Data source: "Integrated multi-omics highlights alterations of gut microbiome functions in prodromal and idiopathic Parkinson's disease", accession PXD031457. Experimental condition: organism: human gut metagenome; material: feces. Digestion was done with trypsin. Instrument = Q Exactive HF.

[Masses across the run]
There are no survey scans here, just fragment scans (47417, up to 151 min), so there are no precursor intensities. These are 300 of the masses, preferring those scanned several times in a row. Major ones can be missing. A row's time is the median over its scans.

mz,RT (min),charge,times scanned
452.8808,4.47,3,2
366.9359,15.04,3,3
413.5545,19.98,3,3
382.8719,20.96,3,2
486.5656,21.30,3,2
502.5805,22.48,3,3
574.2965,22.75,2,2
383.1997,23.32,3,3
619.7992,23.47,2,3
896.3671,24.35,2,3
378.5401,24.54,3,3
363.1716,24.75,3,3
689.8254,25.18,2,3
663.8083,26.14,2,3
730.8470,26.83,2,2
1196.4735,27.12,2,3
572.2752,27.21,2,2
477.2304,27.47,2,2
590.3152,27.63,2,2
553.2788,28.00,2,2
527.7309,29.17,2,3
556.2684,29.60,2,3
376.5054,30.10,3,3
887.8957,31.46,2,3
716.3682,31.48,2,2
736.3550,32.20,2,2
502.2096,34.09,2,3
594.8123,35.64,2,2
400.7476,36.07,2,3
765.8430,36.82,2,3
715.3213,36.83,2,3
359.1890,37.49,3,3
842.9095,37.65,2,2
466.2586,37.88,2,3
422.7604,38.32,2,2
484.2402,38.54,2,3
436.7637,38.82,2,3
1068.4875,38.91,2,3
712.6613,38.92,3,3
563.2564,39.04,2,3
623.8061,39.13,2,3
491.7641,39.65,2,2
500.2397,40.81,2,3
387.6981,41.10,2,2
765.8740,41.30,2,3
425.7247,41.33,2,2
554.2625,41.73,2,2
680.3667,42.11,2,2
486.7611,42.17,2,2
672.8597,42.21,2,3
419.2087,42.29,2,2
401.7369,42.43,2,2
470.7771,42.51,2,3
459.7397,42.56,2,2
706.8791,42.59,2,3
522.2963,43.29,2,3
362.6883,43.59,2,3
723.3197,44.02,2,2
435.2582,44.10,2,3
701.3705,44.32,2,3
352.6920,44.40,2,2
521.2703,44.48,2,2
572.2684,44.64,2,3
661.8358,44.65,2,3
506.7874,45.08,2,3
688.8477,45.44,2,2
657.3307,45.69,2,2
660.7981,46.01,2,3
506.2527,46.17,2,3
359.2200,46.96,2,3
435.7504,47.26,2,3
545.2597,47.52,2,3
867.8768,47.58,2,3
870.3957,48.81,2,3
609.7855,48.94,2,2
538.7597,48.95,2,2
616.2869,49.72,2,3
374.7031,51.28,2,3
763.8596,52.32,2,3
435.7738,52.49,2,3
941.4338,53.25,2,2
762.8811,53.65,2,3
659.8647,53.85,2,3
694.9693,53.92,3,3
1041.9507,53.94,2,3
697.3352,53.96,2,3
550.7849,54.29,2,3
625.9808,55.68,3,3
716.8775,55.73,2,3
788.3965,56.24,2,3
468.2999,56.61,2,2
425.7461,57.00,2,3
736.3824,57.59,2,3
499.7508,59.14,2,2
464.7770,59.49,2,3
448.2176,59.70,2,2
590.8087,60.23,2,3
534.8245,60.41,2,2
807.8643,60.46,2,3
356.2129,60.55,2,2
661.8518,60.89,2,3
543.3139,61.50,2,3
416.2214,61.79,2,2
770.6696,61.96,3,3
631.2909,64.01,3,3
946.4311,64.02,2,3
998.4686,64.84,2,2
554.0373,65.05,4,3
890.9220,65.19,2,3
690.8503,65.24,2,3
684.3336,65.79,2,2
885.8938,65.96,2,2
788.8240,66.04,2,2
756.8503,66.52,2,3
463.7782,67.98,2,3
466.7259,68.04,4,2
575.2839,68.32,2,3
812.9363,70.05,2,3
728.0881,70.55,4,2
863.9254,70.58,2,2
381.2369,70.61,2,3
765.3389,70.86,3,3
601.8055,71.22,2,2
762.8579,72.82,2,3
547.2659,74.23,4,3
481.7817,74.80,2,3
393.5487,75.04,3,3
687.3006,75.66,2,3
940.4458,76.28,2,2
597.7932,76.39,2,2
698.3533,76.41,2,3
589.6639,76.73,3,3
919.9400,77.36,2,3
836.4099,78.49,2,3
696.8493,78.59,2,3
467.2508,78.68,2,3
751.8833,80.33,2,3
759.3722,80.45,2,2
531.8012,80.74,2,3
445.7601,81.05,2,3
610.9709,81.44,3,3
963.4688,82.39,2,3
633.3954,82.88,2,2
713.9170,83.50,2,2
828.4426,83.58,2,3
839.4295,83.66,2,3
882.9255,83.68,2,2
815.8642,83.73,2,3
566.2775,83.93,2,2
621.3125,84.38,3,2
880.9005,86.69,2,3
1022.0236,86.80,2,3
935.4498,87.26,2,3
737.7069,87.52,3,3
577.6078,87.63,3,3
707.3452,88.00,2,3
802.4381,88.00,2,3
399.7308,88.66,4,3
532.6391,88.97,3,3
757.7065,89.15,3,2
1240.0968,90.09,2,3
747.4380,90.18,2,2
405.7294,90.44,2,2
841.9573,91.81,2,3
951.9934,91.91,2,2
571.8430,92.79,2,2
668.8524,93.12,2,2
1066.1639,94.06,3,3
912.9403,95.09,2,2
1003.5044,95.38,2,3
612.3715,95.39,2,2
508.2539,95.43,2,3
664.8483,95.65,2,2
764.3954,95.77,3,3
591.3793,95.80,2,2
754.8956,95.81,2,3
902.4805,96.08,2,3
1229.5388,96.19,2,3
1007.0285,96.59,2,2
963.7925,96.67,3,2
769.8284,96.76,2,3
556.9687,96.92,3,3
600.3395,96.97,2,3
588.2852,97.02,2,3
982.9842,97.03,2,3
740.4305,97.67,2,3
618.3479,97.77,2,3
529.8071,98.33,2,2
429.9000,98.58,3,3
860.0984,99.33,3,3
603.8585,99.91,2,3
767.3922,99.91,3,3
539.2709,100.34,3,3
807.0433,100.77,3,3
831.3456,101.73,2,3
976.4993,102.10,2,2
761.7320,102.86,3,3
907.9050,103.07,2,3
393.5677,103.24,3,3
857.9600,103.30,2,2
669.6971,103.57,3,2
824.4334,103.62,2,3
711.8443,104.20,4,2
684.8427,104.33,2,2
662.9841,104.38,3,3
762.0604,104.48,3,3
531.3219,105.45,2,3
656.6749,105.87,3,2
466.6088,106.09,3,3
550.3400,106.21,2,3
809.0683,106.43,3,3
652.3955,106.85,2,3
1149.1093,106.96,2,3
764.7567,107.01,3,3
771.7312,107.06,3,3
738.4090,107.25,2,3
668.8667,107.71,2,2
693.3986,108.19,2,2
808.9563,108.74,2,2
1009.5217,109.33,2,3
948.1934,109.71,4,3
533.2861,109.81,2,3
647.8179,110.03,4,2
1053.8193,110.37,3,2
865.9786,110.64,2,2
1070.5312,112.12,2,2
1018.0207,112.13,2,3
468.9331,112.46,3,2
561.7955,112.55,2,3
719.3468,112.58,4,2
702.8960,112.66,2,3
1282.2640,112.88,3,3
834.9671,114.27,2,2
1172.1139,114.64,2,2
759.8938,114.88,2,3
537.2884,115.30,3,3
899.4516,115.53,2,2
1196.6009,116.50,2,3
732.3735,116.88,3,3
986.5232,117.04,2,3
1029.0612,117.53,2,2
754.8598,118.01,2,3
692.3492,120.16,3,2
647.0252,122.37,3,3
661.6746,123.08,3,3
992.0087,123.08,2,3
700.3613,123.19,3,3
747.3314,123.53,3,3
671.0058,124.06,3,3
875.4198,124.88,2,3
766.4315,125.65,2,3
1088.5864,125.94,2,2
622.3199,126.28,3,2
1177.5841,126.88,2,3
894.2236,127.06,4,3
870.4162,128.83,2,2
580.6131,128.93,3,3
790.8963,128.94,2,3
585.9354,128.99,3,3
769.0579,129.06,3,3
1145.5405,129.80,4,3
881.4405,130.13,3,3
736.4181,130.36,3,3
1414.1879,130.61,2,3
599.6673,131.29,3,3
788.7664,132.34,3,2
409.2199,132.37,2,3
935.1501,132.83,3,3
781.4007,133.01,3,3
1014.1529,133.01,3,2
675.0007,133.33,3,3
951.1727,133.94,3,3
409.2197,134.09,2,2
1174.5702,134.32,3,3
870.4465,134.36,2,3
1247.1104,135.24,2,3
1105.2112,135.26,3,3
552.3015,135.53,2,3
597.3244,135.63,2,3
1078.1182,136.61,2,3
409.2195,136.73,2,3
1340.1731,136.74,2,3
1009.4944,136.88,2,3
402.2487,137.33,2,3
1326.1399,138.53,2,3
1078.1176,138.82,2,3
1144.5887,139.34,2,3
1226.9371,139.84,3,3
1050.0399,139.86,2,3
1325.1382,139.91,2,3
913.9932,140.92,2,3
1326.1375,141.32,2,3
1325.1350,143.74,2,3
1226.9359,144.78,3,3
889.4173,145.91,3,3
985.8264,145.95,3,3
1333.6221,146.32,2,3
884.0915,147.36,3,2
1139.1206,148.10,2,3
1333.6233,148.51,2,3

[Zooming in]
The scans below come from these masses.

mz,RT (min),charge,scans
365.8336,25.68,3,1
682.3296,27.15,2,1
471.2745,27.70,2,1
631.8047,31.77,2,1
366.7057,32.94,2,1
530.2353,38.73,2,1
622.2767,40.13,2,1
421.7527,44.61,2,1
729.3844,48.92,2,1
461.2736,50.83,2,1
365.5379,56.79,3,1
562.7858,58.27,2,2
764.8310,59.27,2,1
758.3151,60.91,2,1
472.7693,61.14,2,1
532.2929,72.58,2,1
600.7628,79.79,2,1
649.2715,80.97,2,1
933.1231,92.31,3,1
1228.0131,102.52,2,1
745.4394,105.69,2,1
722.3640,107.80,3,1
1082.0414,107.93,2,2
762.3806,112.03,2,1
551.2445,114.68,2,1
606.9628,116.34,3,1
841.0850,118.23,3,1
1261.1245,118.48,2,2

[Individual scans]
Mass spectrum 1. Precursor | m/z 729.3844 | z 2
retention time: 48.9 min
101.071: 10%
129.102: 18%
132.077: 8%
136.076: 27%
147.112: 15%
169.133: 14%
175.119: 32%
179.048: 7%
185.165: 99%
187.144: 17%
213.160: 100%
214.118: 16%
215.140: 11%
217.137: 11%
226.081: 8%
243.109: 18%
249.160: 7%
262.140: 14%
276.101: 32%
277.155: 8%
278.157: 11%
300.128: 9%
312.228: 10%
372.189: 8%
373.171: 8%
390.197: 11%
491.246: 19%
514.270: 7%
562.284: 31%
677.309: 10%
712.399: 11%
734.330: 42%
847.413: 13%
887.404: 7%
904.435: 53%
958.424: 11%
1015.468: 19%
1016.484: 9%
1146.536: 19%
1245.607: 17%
Sequences that fit: no confident match

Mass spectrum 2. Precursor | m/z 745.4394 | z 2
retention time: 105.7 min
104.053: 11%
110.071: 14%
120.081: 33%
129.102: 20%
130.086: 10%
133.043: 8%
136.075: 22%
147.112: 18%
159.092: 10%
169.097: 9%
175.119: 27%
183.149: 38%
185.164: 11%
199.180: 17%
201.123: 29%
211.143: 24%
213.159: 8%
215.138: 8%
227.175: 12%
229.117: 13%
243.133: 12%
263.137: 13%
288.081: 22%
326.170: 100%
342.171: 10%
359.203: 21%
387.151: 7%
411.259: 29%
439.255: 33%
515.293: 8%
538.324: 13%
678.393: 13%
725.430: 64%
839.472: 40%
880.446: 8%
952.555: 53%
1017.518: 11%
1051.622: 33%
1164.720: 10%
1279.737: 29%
Sequences that fit:
#1 PLDIVLNPLGVPSR (firm, 99%)
Marked peaks: y1+ 175.119, y3+ 359.203, y5+ 515.293, y7+ 725.430, y8+ 839.472, y9+ 952.555, y10+ 1051.622, y12+ 1279.737, b2+ 211.143, b3+ 326.170, b4+ 439.255, b5+ 538.324, a2+ 183.149, a4+ 411.259, internal-IV-CO 185.164, internal-LD-CO 201.123, internal-IV 213.159, internal-LD 229.117

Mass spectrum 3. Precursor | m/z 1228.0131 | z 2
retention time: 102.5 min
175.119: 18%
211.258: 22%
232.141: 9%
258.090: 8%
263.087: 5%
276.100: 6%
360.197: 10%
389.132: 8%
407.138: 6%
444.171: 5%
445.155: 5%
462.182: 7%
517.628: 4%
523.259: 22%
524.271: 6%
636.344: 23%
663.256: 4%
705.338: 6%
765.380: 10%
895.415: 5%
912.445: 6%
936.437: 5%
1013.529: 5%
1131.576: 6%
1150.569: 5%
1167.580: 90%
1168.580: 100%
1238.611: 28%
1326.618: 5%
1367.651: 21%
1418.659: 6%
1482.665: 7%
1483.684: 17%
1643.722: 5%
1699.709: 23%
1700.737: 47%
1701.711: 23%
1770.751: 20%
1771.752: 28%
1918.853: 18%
Sequences that fit:
#1 MMGSMFAGC[Carbamidomethyl]DEAPGTFELYQGR (firm, 99%)
Marked peaks: y1+ 175.119, y2+ 232.141, y3+ 360.197, y4+ 523.259, y5+ 636.344, y6+ 765.380, y7+ 912.445, y10+ 1167.580, y11+ 1238.611, y12+ 1367.651, y13+ 1482.665, y15+ 1699.709, y16+ 1770.751, b2+ 263.087, b4+ 407.138, y7-NH3+ 895.415, y10-NH3+ 1150.569, b4-H2O+ 389.132, internal-MGS-H2O 258.090, internal-MGS 276.100, y10+ 13C 1168.580, y16+ 13C 1771.752

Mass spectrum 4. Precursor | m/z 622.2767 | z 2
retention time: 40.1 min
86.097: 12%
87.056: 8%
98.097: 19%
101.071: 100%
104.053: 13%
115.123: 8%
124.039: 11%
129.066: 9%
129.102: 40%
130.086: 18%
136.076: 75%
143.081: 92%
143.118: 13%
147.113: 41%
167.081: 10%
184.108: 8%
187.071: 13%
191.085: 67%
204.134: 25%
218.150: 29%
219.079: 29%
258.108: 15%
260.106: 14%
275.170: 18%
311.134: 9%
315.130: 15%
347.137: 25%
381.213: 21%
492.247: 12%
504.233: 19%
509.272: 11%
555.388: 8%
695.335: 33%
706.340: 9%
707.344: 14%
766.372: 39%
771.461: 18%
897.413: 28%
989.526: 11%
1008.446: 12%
Sequences that fit: none found

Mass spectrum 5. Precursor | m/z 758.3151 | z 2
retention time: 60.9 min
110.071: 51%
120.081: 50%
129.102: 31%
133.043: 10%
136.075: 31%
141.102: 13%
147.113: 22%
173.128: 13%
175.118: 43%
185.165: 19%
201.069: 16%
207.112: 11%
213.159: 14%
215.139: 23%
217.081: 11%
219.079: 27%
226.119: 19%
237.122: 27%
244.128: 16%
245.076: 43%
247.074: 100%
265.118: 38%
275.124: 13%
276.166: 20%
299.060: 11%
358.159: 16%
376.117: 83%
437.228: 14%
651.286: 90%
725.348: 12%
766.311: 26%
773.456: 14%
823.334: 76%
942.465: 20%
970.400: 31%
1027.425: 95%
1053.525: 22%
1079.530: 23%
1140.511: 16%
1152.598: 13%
Sequences that fit:
#1 MDELGFGN[Deamidated]C[Carbamidomethyl]TNTR (good, 95%)
Marked peaks: y1+ 175.118, y2+ 276.166, y5+ 651.286, y6+ 766.311, y7+ 823.334, y8+ 970.400, y9+ 1027.425, y10+ 1140.511, b2+ 247.074, b3+ 376.117, a2+ 219.079, internal-DE-CO 217.081, internal-DE 245.076, internal-DEL 358.159, immonium F 120.081, immonium C(cam) 133.043

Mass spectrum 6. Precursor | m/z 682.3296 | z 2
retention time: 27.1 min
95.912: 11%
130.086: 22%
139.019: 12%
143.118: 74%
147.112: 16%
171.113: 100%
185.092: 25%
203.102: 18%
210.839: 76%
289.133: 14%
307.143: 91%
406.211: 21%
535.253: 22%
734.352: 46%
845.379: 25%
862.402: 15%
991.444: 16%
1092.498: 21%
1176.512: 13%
Sequences that fit: no reliable match

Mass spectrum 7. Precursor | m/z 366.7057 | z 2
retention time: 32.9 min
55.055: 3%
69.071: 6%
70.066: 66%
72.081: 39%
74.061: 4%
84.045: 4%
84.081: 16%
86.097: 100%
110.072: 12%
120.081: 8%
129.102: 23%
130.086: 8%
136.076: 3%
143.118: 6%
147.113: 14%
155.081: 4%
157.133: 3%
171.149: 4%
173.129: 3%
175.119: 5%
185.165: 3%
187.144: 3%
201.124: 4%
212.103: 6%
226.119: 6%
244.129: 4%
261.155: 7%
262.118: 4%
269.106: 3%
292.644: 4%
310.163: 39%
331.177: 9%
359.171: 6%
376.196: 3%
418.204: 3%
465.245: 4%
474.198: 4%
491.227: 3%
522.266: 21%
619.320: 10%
Sequences that fit:
#1 IPGGFNK (good, 90%)
Marked peaks: y1+ 147.113, y2+ 261.155, y4+ 465.245, y5+ 522.266, y6+ 619.320, y6++ 310.163, y1-H2O+ 129.102, y1-NH3+ 130.086, y2-NH3+ 244.129, internal-PG 155.081, internal-PGG 212.103, internal-FN 262.118, internal-PGGF 359.171, immonium P 70.066, immonium K-NH3 84.081, immonium L/I 86.097, immonium F 120.081

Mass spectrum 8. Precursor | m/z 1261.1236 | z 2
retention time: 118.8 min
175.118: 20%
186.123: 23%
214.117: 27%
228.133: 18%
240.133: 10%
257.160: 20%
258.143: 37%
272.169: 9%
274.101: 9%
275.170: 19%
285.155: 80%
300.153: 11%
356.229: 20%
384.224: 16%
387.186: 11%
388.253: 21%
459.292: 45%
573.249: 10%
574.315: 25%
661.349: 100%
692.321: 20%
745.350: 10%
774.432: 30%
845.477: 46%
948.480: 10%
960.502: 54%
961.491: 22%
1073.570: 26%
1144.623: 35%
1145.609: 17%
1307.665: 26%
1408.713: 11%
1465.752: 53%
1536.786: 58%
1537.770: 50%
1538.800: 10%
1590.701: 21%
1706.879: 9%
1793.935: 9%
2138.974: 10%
Sequences that fit:
#1 GLNVNDDSGIAGTYAIDAISDALQK (firm, 99%)
Marked peaks: y2+ 275.170, y3+ 388.253, y4+ 459.292, y5+ 574.315, y6+ 661.349, y7+ 774.432, y8+ 845.477, y9+ 960.502, y10+ 1073.570, y11+ 1144.623, y12+ 1307.665, y13+ 1408.713, y14+ 1465.752, y15+ 1536.786, y17+ 1706.879, y18+ 1793.935, b3+ 285.155, b4+ 384.224, y2-NH3+ 258.143, a3+ 257.160, a4+ 356.229, internal-NV-CO 186.123, internal-NV 214.117, internal-LN 228.133, internal-SDA 274.101, internal-AID 300.153, internal-DAIS 387.186

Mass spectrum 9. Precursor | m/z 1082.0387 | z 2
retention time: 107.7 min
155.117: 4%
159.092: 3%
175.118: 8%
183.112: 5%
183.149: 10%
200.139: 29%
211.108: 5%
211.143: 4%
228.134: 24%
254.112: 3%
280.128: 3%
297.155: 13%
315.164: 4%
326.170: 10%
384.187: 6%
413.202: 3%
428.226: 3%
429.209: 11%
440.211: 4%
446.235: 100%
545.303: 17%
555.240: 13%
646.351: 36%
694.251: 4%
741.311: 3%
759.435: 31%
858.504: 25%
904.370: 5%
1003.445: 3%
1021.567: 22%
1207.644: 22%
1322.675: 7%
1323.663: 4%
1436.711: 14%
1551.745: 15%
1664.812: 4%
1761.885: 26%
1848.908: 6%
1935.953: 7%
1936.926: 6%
Sequences that fit:
#1 NLSSPIDNDWYVITVPSSR (firm, 99%)
Marked peaks: y1+ 175.118, y4+ 446.235, y5+ 545.303, y6+ 646.351, y7+ 759.435, y8+ 858.504, y9+ 1021.567, y10+ 1207.644, y11+ 1322.675, y12+ 1436.711, y13+ 1551.745, y14+ 1664.812, y15+ 1761.885, y16+ 1848.908, y17+ 1935.953, b2+ 228.134, b3+ 315.164, y4-H2O+ 428.226, y4-NH3+ 429.209, b2-NH3+ 211.108, b3-H2O+ 297.155, b4-H2O+ 384.187, a2+ 200.139, internal-PI-CO 183.149, internal-PI 211.143, internal-PID 326.170, internal-SPID 413.202, internal-PIDN 440.211, internal-PIDND 555.240, immonium W 159.092

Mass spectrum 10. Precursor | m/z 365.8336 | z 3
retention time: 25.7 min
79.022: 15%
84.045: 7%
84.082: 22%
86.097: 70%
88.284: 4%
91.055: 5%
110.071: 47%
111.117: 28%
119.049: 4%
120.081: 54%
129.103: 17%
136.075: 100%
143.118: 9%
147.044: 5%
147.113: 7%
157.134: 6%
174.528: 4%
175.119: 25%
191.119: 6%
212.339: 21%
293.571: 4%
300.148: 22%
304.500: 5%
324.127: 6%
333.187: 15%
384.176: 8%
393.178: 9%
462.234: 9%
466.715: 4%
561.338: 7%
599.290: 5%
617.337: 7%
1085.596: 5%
Sequences that fit:
#1 YFADHETGR (firm, 99%)
Marked peaks: y1+ 175.119, y3+ 333.187, y4+ 462.234, y5+ 599.290, y5++ 300.148, y7++ 393.178, y8++ 466.715, y7-H2O++ 384.176, immonium E-H2O 84.045, immonium H 110.071, immonium F 120.081, immonium Y 136.075

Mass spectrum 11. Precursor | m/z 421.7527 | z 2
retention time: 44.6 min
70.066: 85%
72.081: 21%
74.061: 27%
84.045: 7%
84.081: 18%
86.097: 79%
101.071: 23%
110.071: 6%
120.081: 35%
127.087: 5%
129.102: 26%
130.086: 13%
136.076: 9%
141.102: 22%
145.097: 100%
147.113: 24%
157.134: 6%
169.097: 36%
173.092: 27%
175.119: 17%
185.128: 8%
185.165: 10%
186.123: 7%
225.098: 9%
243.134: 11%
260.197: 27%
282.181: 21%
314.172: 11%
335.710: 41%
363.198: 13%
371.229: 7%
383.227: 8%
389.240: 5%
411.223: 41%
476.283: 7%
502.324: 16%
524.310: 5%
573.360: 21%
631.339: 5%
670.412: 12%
Sequences that fit:
#1 TAPALEIK (firm, 99%)
Marked peaks: y1+ 147.113, y2+ 260.197, y3+ 389.240, y4+ 502.324, y5+ 573.360, y6+ 670.412, y6++ 335.710, y7++ 371.229, b2+ 173.092, y1-H2O+ 129.102, y1-NH3+ 130.086, a1+ 74.061, a2+ 145.097, internal-AP-CO 141.102, internal-AL-CO 157.134, internal-AP 169.097, internal-AL 185.128, internal-LE 243.134, internal-PAL 282.181, internal-ALE 314.172, internal-PALE 411.223, internal-PALEI 524.310, immonium P 70.066, immonium E-H2O 84.045, immonium K-NH3 84.081, immonium L/I 86.097

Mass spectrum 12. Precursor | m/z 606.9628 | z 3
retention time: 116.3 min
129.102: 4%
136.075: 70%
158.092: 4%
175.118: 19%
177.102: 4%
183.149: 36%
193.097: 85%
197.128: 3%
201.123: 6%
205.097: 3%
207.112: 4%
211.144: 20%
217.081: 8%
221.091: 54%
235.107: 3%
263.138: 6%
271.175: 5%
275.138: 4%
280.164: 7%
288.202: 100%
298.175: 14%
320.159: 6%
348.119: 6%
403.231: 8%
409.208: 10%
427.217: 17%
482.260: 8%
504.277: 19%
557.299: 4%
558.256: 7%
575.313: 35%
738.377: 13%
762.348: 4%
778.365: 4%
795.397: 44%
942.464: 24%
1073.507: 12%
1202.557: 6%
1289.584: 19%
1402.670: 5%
Sequences that fit:
#1 GYVPLSEMFGYATDLR (firm, 99%)
Marked peaks: y1+ 175.118, y2+ 288.202, y3+ 403.231, y4+ 504.277, y5+ 575.313, y6+ 738.377, y7+ 795.397, y8+ 942.464, y9+ 1073.507, y10+ 1202.557, y11+ 1289.584, y12+ 1402.670, b2+ 221.091, b3+ 320.159, y1-NH3+ 158.092, y2-NH3+ 271.175, y5-H2O+ 557.299, y7-NH3+ 778.365, a2+ 193.097, internal-FG-CO 177.102, internal-PL-CO 183.149, internal-VP 197.128, internal-LS 201.123, internal-FG 205.097, internal-YA-CO 207.112, internal-PL 211.144, internal-SE 217.081, internal-YA 235.107, internal-YV 263.138, internal-PLS-H2O 280.164, internal-PLS 298.175, internal-SEM 348.119, internal-PLSE 427.217, internal-PLSEM 558.256, immonium Y 136.075

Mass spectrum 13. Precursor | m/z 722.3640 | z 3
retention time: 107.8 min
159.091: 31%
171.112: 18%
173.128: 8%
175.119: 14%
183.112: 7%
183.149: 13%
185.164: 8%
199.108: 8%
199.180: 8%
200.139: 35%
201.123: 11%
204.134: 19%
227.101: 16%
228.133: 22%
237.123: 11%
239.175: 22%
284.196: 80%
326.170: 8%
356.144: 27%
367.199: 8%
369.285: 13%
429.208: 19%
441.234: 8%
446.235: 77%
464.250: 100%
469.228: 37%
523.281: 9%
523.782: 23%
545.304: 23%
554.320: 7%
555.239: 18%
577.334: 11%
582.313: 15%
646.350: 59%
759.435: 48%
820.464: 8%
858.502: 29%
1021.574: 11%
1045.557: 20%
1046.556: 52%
Sequences that fit:
#1 NLSSPIDNDWYVITVPSSR as its M+2 isotope (good, 90%)
Marked peaks: y1+ 175.119, y4+ 446.235, y5+ 545.304, y6+ 646.350, y7+ 759.435, y8+ 858.502, y9+ 1021.574, b2+ 228.133, y4-NH3+ 429.208, a2+ 200.139, internal-PID 326.170, internal-PIDND 555.239, immonium W 159.091

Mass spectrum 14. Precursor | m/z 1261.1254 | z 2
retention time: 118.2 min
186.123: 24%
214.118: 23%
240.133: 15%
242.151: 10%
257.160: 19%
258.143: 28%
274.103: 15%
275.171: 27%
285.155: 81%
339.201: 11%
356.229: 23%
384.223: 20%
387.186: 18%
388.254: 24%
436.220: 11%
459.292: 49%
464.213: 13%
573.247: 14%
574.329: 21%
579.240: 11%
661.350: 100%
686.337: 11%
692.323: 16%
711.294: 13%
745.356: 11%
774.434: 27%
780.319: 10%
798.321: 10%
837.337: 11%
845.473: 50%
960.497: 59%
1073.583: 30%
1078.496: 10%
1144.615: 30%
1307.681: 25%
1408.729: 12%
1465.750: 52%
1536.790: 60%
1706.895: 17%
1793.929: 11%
Same precursor as scan 8. Recurring here: that scan's y10+, y11+, y12+, y13+, y14+, y15+, y17+ and y18+.
Sequences that fit:
#1 GLNVNDDSGIAGTYAIDAISDALQK (firm, 99%)
Marked peaks: y2+ 275.171, y3+ 388.254, y4+ 459.292, y6+ 661.350, y7+ 774.434, y8+ 845.473, y9+ 960.497, y10+ 1073.583, y11+ 1144.615, y12+ 1307.681, y13+ 1408.729, y14+ 1465.750, y15+ 1536.790, y17+ 1706.895, y18+ 1793.929, b3+ 285.155, b4+ 384.223, y2-NH3+ 258.143, b7-NH3+ 711.294, b8-NH3+ 798.321, a3+ 257.160, a4+ 356.229, internal-NV-CO 186.123, internal-NV 214.118, internal-LQ 242.151, internal-SDA 274.103, internal-DAIS 387.186

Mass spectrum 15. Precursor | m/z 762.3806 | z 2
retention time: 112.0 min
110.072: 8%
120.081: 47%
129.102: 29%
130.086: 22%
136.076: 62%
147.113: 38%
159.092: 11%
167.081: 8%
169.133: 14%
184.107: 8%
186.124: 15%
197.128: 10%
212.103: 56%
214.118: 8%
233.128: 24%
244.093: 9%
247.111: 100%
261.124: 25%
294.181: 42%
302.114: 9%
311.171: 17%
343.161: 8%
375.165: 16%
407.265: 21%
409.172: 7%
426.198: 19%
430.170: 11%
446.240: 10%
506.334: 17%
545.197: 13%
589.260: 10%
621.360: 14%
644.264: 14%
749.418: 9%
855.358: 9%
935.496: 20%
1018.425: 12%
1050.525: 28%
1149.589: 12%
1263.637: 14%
Sequences that fit:
#1 YPNVDWQDVLFK (firm, 99%)
Marked peaks: y1+ 147.113, y2+ 294.181, y3+ 407.265, y4+ 506.334, y5+ 621.360, y6+ 749.418, y7+ 935.496, y8+ 1050.525, y9+ 1149.589, y10+ 1263.637, b2+ 261.124, b3+ 375.165, b5+ 589.260, b8+ 1018.425, y1-H2O+ 129.102, y1-NH3+ 130.086, a2+ 233.128, internal-PN-CO 184.107, internal-NV-CO 186.124, internal-PN 212.103, internal-NV 214.118, internal-QD 244.093, internal-DW 302.114, internal-PNV 311.171, internal-QDV 343.161, internal-PNVD 426.198, internal-DWQ 430.170, internal-DWQD 545.197, immonium F 120.081, immonium Y 136.076, immonium W 159.092

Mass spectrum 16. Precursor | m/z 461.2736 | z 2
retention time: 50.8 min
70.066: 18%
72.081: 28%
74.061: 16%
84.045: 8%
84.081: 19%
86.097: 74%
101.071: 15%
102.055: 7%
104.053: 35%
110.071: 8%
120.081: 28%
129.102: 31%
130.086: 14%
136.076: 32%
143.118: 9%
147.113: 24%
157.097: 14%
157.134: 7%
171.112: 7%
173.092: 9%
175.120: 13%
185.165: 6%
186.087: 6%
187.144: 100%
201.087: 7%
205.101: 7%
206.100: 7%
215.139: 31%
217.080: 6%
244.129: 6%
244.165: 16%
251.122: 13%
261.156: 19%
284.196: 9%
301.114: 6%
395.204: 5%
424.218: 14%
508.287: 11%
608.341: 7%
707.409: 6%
Sequences that fit:
#1 TLVAIYNK (firm, 99%)
Marked peaks: y1+ 147.113, y2+ 261.156, y3+ 424.218, y5+ 608.341, y6+ 707.409, b2+ 215.139, y1-H2O+ 129.102, y1-NH3+ 130.086, y2-NH3+ 244.129, a1+ 74.061, a2+ 187.144, internal-VA-CO 143.118, internal-VA 171.112, internal-LVA 284.196, immonium V 72.081, immonium K-NH3 84.081, immonium L/I 86.097, immonium Y 136.076

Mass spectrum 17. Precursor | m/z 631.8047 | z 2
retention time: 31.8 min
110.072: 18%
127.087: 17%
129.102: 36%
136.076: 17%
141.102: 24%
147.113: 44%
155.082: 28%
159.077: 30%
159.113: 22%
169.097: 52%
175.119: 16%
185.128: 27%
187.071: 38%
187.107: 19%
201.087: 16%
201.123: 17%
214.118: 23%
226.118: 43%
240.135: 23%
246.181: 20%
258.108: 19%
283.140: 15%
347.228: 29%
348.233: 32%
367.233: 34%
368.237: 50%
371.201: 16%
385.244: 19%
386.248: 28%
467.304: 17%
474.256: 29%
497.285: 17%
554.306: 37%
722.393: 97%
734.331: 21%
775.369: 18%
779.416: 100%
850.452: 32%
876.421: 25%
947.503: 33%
Sequences that fit:
#1 VSAETFQEHSK (firm, 99%)
Marked peaks: y1+ 147.113, y3+ 371.201, y6+ 775.369, y7+ 876.421, b2+ 187.107, y1-H2O+ 129.102, b2-H2O+ 169.097, b3-H2O+ 240.135, a2+ 159.113, immonium H 110.072

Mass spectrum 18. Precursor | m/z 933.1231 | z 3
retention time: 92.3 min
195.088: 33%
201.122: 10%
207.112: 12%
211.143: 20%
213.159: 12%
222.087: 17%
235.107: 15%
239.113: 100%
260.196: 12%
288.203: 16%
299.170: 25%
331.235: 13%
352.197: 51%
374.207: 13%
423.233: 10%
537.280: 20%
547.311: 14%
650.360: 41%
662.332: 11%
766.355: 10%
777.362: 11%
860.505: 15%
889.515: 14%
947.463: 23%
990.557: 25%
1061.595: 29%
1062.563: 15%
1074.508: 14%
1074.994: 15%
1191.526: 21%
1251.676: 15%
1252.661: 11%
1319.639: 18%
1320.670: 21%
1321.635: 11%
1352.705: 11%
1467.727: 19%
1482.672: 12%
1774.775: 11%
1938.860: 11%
Sequences that fit:
#1 THLANLPIYYEYKEDGIDDTDAIK (firm, 99%)
Marked peaks: y2+ 260.196, y3+ 331.235, y5+ 547.311, y6+ 662.332, y7+ 777.362, y9+ 947.463, y11+ 1191.526, y12+ 1319.639, y13+ 1482.672, y15+ 1774.775, y18++ 1074.508, b2+ 239.113, b3+ 352.197, b4+ 423.233, b5+ 537.280, b6+ 650.360, b7++ 374.207, b8+ 860.505, internal-LP 211.143, internal-LAN 299.170

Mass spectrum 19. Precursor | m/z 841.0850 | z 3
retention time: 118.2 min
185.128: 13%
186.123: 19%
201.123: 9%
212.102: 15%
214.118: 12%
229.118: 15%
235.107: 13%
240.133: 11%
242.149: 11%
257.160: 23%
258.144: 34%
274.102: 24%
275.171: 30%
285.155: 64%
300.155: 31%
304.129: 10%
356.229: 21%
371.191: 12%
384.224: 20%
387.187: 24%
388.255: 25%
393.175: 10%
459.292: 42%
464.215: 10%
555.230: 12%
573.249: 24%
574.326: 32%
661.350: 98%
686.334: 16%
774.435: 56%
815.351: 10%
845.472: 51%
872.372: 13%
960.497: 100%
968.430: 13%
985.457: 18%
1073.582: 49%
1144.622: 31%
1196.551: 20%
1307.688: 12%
Same neutral mass as scan 8, in a different charge state. The peaks in common include scan 8's y4+, y6+, y7+, y8+, y9+, y10+, y11+ and y12+.
Sequences that fit:
#1 GLNVNDDSGIAGTYAIDAISDALQK (firm, 99%)
Marked peaks: y2+ 275.171, y3+ 388.255, y4+ 459.292, y6+ 661.350, y7+ 774.435, y8+ 845.472, y9+ 960.497, y10+ 1073.582, y11+ 1144.622, y12+ 1307.688, b3+ 285.155, b4+ 384.224, b8+ 815.351, b9+ 872.372, b10+ 985.457, y2-NH3+ 258.144, b10-NH3+ 968.430, b13-H2O+ 1196.551, a3+ 257.160, a4+ 356.229, internal-IA 185.128, internal-NV-CO 186.123, internal-IS 201.123, internal-NV 214.118, internal-ID 229.118, internal-YA 235.107, internal-LQ 242.149, internal-SDA 274.102, internal-AID 300.155, internal-AIDA 371.191, internal-DAIS 387.187, internal-AGTY 393.175

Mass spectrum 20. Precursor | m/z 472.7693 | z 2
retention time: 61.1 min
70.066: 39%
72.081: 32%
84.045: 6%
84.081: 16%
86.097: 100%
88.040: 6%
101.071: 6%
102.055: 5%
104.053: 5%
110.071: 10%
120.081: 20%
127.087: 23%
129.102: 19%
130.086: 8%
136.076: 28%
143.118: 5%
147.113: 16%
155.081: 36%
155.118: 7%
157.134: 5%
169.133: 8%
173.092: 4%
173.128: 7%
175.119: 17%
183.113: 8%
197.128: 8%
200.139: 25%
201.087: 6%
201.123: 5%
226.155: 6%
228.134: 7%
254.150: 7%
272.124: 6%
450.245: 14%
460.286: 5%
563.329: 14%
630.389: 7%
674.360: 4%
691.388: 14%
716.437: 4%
Sequences that fit:
#1 GPVQLGFAR (firm, 99%)
Marked peaks: y1+ 175.119, y4+ 450.245, y5+ 563.329, y6+ 691.388, b2+ 155.081, b3+ 254.150, y6-NH3+ 674.360, a2+ 127.087, a3+ 226.155, internal-PV-CO 169.133, internal-PV 197.128, internal-VQ-CO 200.139, internal-VQ 228.134, immonium P 70.066, immonium V 72.081, immonium Q-NH3 84.045, immonium L/I 86.097, immonium Q 101.071, immonium F 120.081

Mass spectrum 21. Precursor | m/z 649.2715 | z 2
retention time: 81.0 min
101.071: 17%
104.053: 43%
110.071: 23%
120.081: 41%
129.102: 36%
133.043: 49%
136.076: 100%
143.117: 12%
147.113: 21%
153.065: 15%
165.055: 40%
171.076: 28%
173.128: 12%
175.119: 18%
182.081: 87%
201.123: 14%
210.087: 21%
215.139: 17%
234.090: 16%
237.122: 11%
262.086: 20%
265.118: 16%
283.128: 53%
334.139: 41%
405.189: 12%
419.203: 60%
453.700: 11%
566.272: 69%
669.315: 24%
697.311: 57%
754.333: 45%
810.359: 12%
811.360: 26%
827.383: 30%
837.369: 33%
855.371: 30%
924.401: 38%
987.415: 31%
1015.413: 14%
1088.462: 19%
Sequences that fit:
#1 RFDFMGTC[Carbamidomethyl]TY (firm, 99%)
Marked peaks: y1+ 182.081, y2+ 283.128, b3+ 419.203, b4+ 566.272, b5+ 697.311, b6+ 754.333, b8+ 1015.413, y2-H2O+ 265.118, b7-H2O+ 837.369, a5+ 669.315, a8+ 987.415, internal-TC[Carbamidomethyl]-CO 234.090, internal-TC[Carbamidomethyl] 262.086, immonium M 104.053, immonium F 120.081, immonium C(cam) 133.043, immonium Y 136.076

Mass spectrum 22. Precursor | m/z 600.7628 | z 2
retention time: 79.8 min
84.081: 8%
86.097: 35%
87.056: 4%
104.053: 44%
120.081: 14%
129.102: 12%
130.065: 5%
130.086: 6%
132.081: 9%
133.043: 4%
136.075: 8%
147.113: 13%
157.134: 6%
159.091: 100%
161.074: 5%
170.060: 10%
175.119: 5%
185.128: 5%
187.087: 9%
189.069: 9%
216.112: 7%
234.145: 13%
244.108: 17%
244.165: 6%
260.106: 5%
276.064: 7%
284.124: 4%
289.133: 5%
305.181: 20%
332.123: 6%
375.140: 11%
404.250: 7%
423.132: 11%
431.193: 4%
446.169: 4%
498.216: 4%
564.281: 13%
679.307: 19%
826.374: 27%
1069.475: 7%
Sequences that fit:
#1 MGWFDC[Carbamidomethyl]VASK (firm, 99%)
Marked peaks: y1+ 147.113, y2+ 234.145, y3+ 305.181, y4+ 404.250, y5+ 564.281, y6+ 679.307, y7+ 826.374, y9+ 1069.475, b2+ 189.069, y1-H2O+ 129.102, y1-NH3+ 130.086, y8-NH3++ 498.216, a2+ 161.074, internal-GW-CO 216.112, internal-GW 244.108, internal-C[Carbamidomethyl]V 260.106, internal-DC[Carbamidomethyl] 276.064, internal-FDC[Carbamidomethyl] 423.132, internal-DC[Carbamidomethyl]VA 446.169, immonium K-NH3 84.081, immonium M 104.053, immonium F 120.081, immonium C(cam) 133.043, immonium W 159.091

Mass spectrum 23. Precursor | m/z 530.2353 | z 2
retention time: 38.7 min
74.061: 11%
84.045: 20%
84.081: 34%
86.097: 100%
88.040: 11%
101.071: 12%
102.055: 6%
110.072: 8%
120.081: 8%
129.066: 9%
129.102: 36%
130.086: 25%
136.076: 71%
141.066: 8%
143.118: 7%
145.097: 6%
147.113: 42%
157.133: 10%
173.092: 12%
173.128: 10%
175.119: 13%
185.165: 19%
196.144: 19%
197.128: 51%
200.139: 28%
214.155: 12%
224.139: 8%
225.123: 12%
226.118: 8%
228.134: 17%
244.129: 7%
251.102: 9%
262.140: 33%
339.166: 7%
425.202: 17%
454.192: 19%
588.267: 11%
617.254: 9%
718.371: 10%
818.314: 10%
Sequences that fit:
#1 QLDDYYDK (firm, 99%)
Marked peaks: y1+ 147.113, y2+ 262.140, y3+ 425.202, y4+ 588.267, y6+ 818.314, y1-H2O+ 129.102, y1-NH3+ 130.086, y2-H2O+ 244.129, b2-H2O+ 224.139, b2-NH3+ 225.123, b3-H2O+ 339.166, b4-H2O+ 454.192, b5-H2O+ 617.254, a1+ 101.071, a2+ 214.155, immonium Q-NH3 84.045, immonium K-NH3 84.081, immonium L/I 86.097, immonium D 88.040, immonium Y 136.076

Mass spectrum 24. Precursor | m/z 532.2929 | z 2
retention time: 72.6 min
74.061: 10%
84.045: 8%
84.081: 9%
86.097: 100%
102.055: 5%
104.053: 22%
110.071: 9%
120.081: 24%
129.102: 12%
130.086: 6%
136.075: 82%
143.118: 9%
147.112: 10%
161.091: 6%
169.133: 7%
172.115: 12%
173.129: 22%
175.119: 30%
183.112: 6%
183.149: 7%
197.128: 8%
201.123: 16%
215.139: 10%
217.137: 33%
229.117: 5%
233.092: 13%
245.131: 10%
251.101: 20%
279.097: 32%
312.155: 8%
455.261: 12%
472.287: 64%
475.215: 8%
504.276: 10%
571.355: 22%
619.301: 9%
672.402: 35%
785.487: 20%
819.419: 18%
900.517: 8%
Sequences that fit:
#1 YDLTVPLSR (firm, 99%)
Marked peaks: y1+ 175.119, y4+ 472.287, y5+ 571.355, y6+ 672.402, y7+ 785.487, y8+ 900.517, b2+ 279.097, y4-NH3+ 455.261, b4-H2O+ 475.215, a2+ 251.101, internal-VP-CO 169.133, internal-TV-CO 173.129, internal-TV-H2O 183.112, internal-VP 197.128, internal-TV 201.123, internal-LT 215.139, internal-DL 229.117, immonium T 74.061, immonium L/I 86.097, immonium Y 136.075

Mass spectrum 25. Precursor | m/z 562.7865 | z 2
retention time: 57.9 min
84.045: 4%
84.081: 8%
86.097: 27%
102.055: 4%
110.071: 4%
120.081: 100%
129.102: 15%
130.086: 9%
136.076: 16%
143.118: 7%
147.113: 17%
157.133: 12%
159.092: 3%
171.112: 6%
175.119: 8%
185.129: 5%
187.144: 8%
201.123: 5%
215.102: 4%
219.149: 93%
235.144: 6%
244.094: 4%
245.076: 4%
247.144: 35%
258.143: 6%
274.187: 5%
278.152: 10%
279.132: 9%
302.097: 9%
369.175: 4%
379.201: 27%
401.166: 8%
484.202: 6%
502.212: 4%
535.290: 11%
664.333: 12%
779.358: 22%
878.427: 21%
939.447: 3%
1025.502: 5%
Sequences that fit:
#1 VFVDEGVTMK (firm, 99%)
Marked peaks: y1+ 147.113, y2+ 278.152, y3+ 379.201, y5+ 535.290, y6+ 664.333, y7+ 779.358, y8+ 878.427, y9+ 1025.502, b2+ 247.144, y1-H2O+ 129.102, y1-NH3+ 130.086, a2+ 219.149, internal-VT 201.123, internal-VD 215.102, internal-DE 245.076, internal-GVT 258.143, internal-DEG 302.097, internal-VDEG 401.166, immonium E-H2O 84.045, immonium K-NH3 84.081, immonium E 102.055, immonium F 120.081

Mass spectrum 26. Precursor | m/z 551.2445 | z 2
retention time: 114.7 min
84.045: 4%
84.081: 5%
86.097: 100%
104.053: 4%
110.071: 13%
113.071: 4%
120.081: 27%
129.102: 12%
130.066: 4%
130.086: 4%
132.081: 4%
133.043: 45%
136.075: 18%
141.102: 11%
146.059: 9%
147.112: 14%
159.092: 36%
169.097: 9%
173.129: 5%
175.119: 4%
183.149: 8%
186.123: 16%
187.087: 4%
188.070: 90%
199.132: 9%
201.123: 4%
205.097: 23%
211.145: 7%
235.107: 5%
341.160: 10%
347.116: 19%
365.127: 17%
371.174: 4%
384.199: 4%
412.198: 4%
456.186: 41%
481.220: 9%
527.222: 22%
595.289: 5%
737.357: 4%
Sequences that fit:
#1 APGWDPLC[Carbamidomethyl]W (firm, 99%)
Marked peaks: y1+ 205.097, y2+ 365.127, b2+ 169.097, b4+ 412.198, b5+ 527.222, b7+ 737.357, y1-H2O+ 187.087, y2-H2O+ 347.116, a2+ 141.102, internal-PGW 341.160, internal-PLC[Carbamidomethyl] 371.174, internal-PGWD 456.186, immonium L/I 86.097, immonium C(cam) 133.043, immonium W 159.092

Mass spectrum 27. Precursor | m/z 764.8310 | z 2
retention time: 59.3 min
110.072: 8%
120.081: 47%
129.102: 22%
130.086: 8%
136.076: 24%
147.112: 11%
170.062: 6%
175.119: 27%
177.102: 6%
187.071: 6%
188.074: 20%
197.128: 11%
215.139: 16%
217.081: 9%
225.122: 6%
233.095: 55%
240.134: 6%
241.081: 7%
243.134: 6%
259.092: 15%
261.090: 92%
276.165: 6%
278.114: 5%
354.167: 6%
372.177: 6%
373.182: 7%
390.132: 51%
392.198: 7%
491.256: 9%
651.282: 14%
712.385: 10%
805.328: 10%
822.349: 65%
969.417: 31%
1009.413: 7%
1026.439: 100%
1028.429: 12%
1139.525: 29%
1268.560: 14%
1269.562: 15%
Sequences that fit: unassigned

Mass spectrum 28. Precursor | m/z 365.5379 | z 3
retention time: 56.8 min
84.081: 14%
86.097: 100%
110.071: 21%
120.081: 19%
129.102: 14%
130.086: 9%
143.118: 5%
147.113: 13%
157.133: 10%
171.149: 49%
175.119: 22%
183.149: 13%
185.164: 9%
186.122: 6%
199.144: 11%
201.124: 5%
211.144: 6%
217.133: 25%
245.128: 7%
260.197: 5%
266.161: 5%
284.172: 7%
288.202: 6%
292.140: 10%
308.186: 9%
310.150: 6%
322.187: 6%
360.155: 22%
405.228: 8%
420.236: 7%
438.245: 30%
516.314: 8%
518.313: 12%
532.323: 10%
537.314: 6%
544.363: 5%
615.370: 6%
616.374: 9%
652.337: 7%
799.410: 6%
Sequences that fit:
#1 VVPFDVPGHK (firm, 99%)
Marked peaks: y1+ 147.113, y2+ 284.172, y4+ 438.245, y5+ 537.314, y6+ 652.337, y7+ 799.410, b2+ 199.144, y1-H2O+ 129.102, y1-NH3+ 130.086, y2-H2O+ 266.161, y4-H2O+ 420.236, a2+ 171.149, internal-PGH 292.140, internal-PFD 360.155, immonium K-NH3 84.081, immonium H 110.071, immonium F 120.081

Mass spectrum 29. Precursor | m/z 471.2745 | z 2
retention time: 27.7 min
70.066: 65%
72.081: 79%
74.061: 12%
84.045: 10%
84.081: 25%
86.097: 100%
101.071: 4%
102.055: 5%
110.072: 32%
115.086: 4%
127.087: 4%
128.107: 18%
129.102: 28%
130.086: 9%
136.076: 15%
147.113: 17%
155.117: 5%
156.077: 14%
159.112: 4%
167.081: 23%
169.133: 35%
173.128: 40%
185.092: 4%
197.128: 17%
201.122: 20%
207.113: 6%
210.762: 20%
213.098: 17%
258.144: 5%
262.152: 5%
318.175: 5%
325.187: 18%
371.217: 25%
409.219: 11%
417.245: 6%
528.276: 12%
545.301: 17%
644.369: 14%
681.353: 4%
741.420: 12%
Sequences that fit:
#1 VTPVQVNGK (firm, 99%)
Marked peaks: y1+ 147.113, y3+ 318.175, y4+ 417.245, y5+ 545.301, y6+ 644.369, y7+ 741.420, y7++ 371.217, b2+ 201.122, y1-H2O+ 129.102, y1-NH3+ 130.086, y5-NH3+ 528.276, a2+ 173.128, internal-PV-CO 169.133, internal-PV 197.128, internal-PVQ 325.187, immonium P 70.066, immonium V 72.081, immonium T 74.061, immonium Q-NH3 84.045, immonium K-NH3 84.081, immonium Q 101.071

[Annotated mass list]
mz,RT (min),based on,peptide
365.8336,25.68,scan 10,YFADHETGR
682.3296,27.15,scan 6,no label
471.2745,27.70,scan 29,VTPVQVNGK
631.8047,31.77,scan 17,VSAETFQEHSK
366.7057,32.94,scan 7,IPGGFNK
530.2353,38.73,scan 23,QLDDYYDK
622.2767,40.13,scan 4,no label
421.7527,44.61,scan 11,TAPALEIK
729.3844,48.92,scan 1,no label
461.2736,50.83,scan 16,TLVAIYNK
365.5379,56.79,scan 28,VVPFDVPGHK
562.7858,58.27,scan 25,VFVDEGVTMK
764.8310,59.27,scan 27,no label
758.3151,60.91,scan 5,MDELGFGN[Deamidated]C[Carbamidomethyl]TNTR
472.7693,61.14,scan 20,GPVQLGFAR
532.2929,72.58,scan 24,YDLTVPLSR
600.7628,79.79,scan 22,MGWFDC[Carbamidomethyl]VASK
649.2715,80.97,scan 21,RFDFMGTC[Carbamidomethyl]TY
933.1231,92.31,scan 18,THLANLPIYYEYKEDGIDDTDAIK
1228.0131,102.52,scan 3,MMGSMFAGC[Carbamidomethyl]DEAPGTFELYQGR
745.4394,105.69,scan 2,PLDIVLNPLGVPSR
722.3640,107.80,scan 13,NLSSPIDNDWYVITVPSSR as its M+2 isotope
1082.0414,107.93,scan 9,NLSSPIDNDWYVITVPSSR
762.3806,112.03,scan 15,YPNVDWQDVLFK
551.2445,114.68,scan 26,APGWDPLC[Carbamidomethyl]W
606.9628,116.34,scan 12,GYVPLSEMFGYATDLR
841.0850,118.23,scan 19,GLNVNDDSGIAGTYAIDAISDALQK
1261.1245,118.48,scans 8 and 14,GLNVNDDSGIAGTYAIDAISDALQK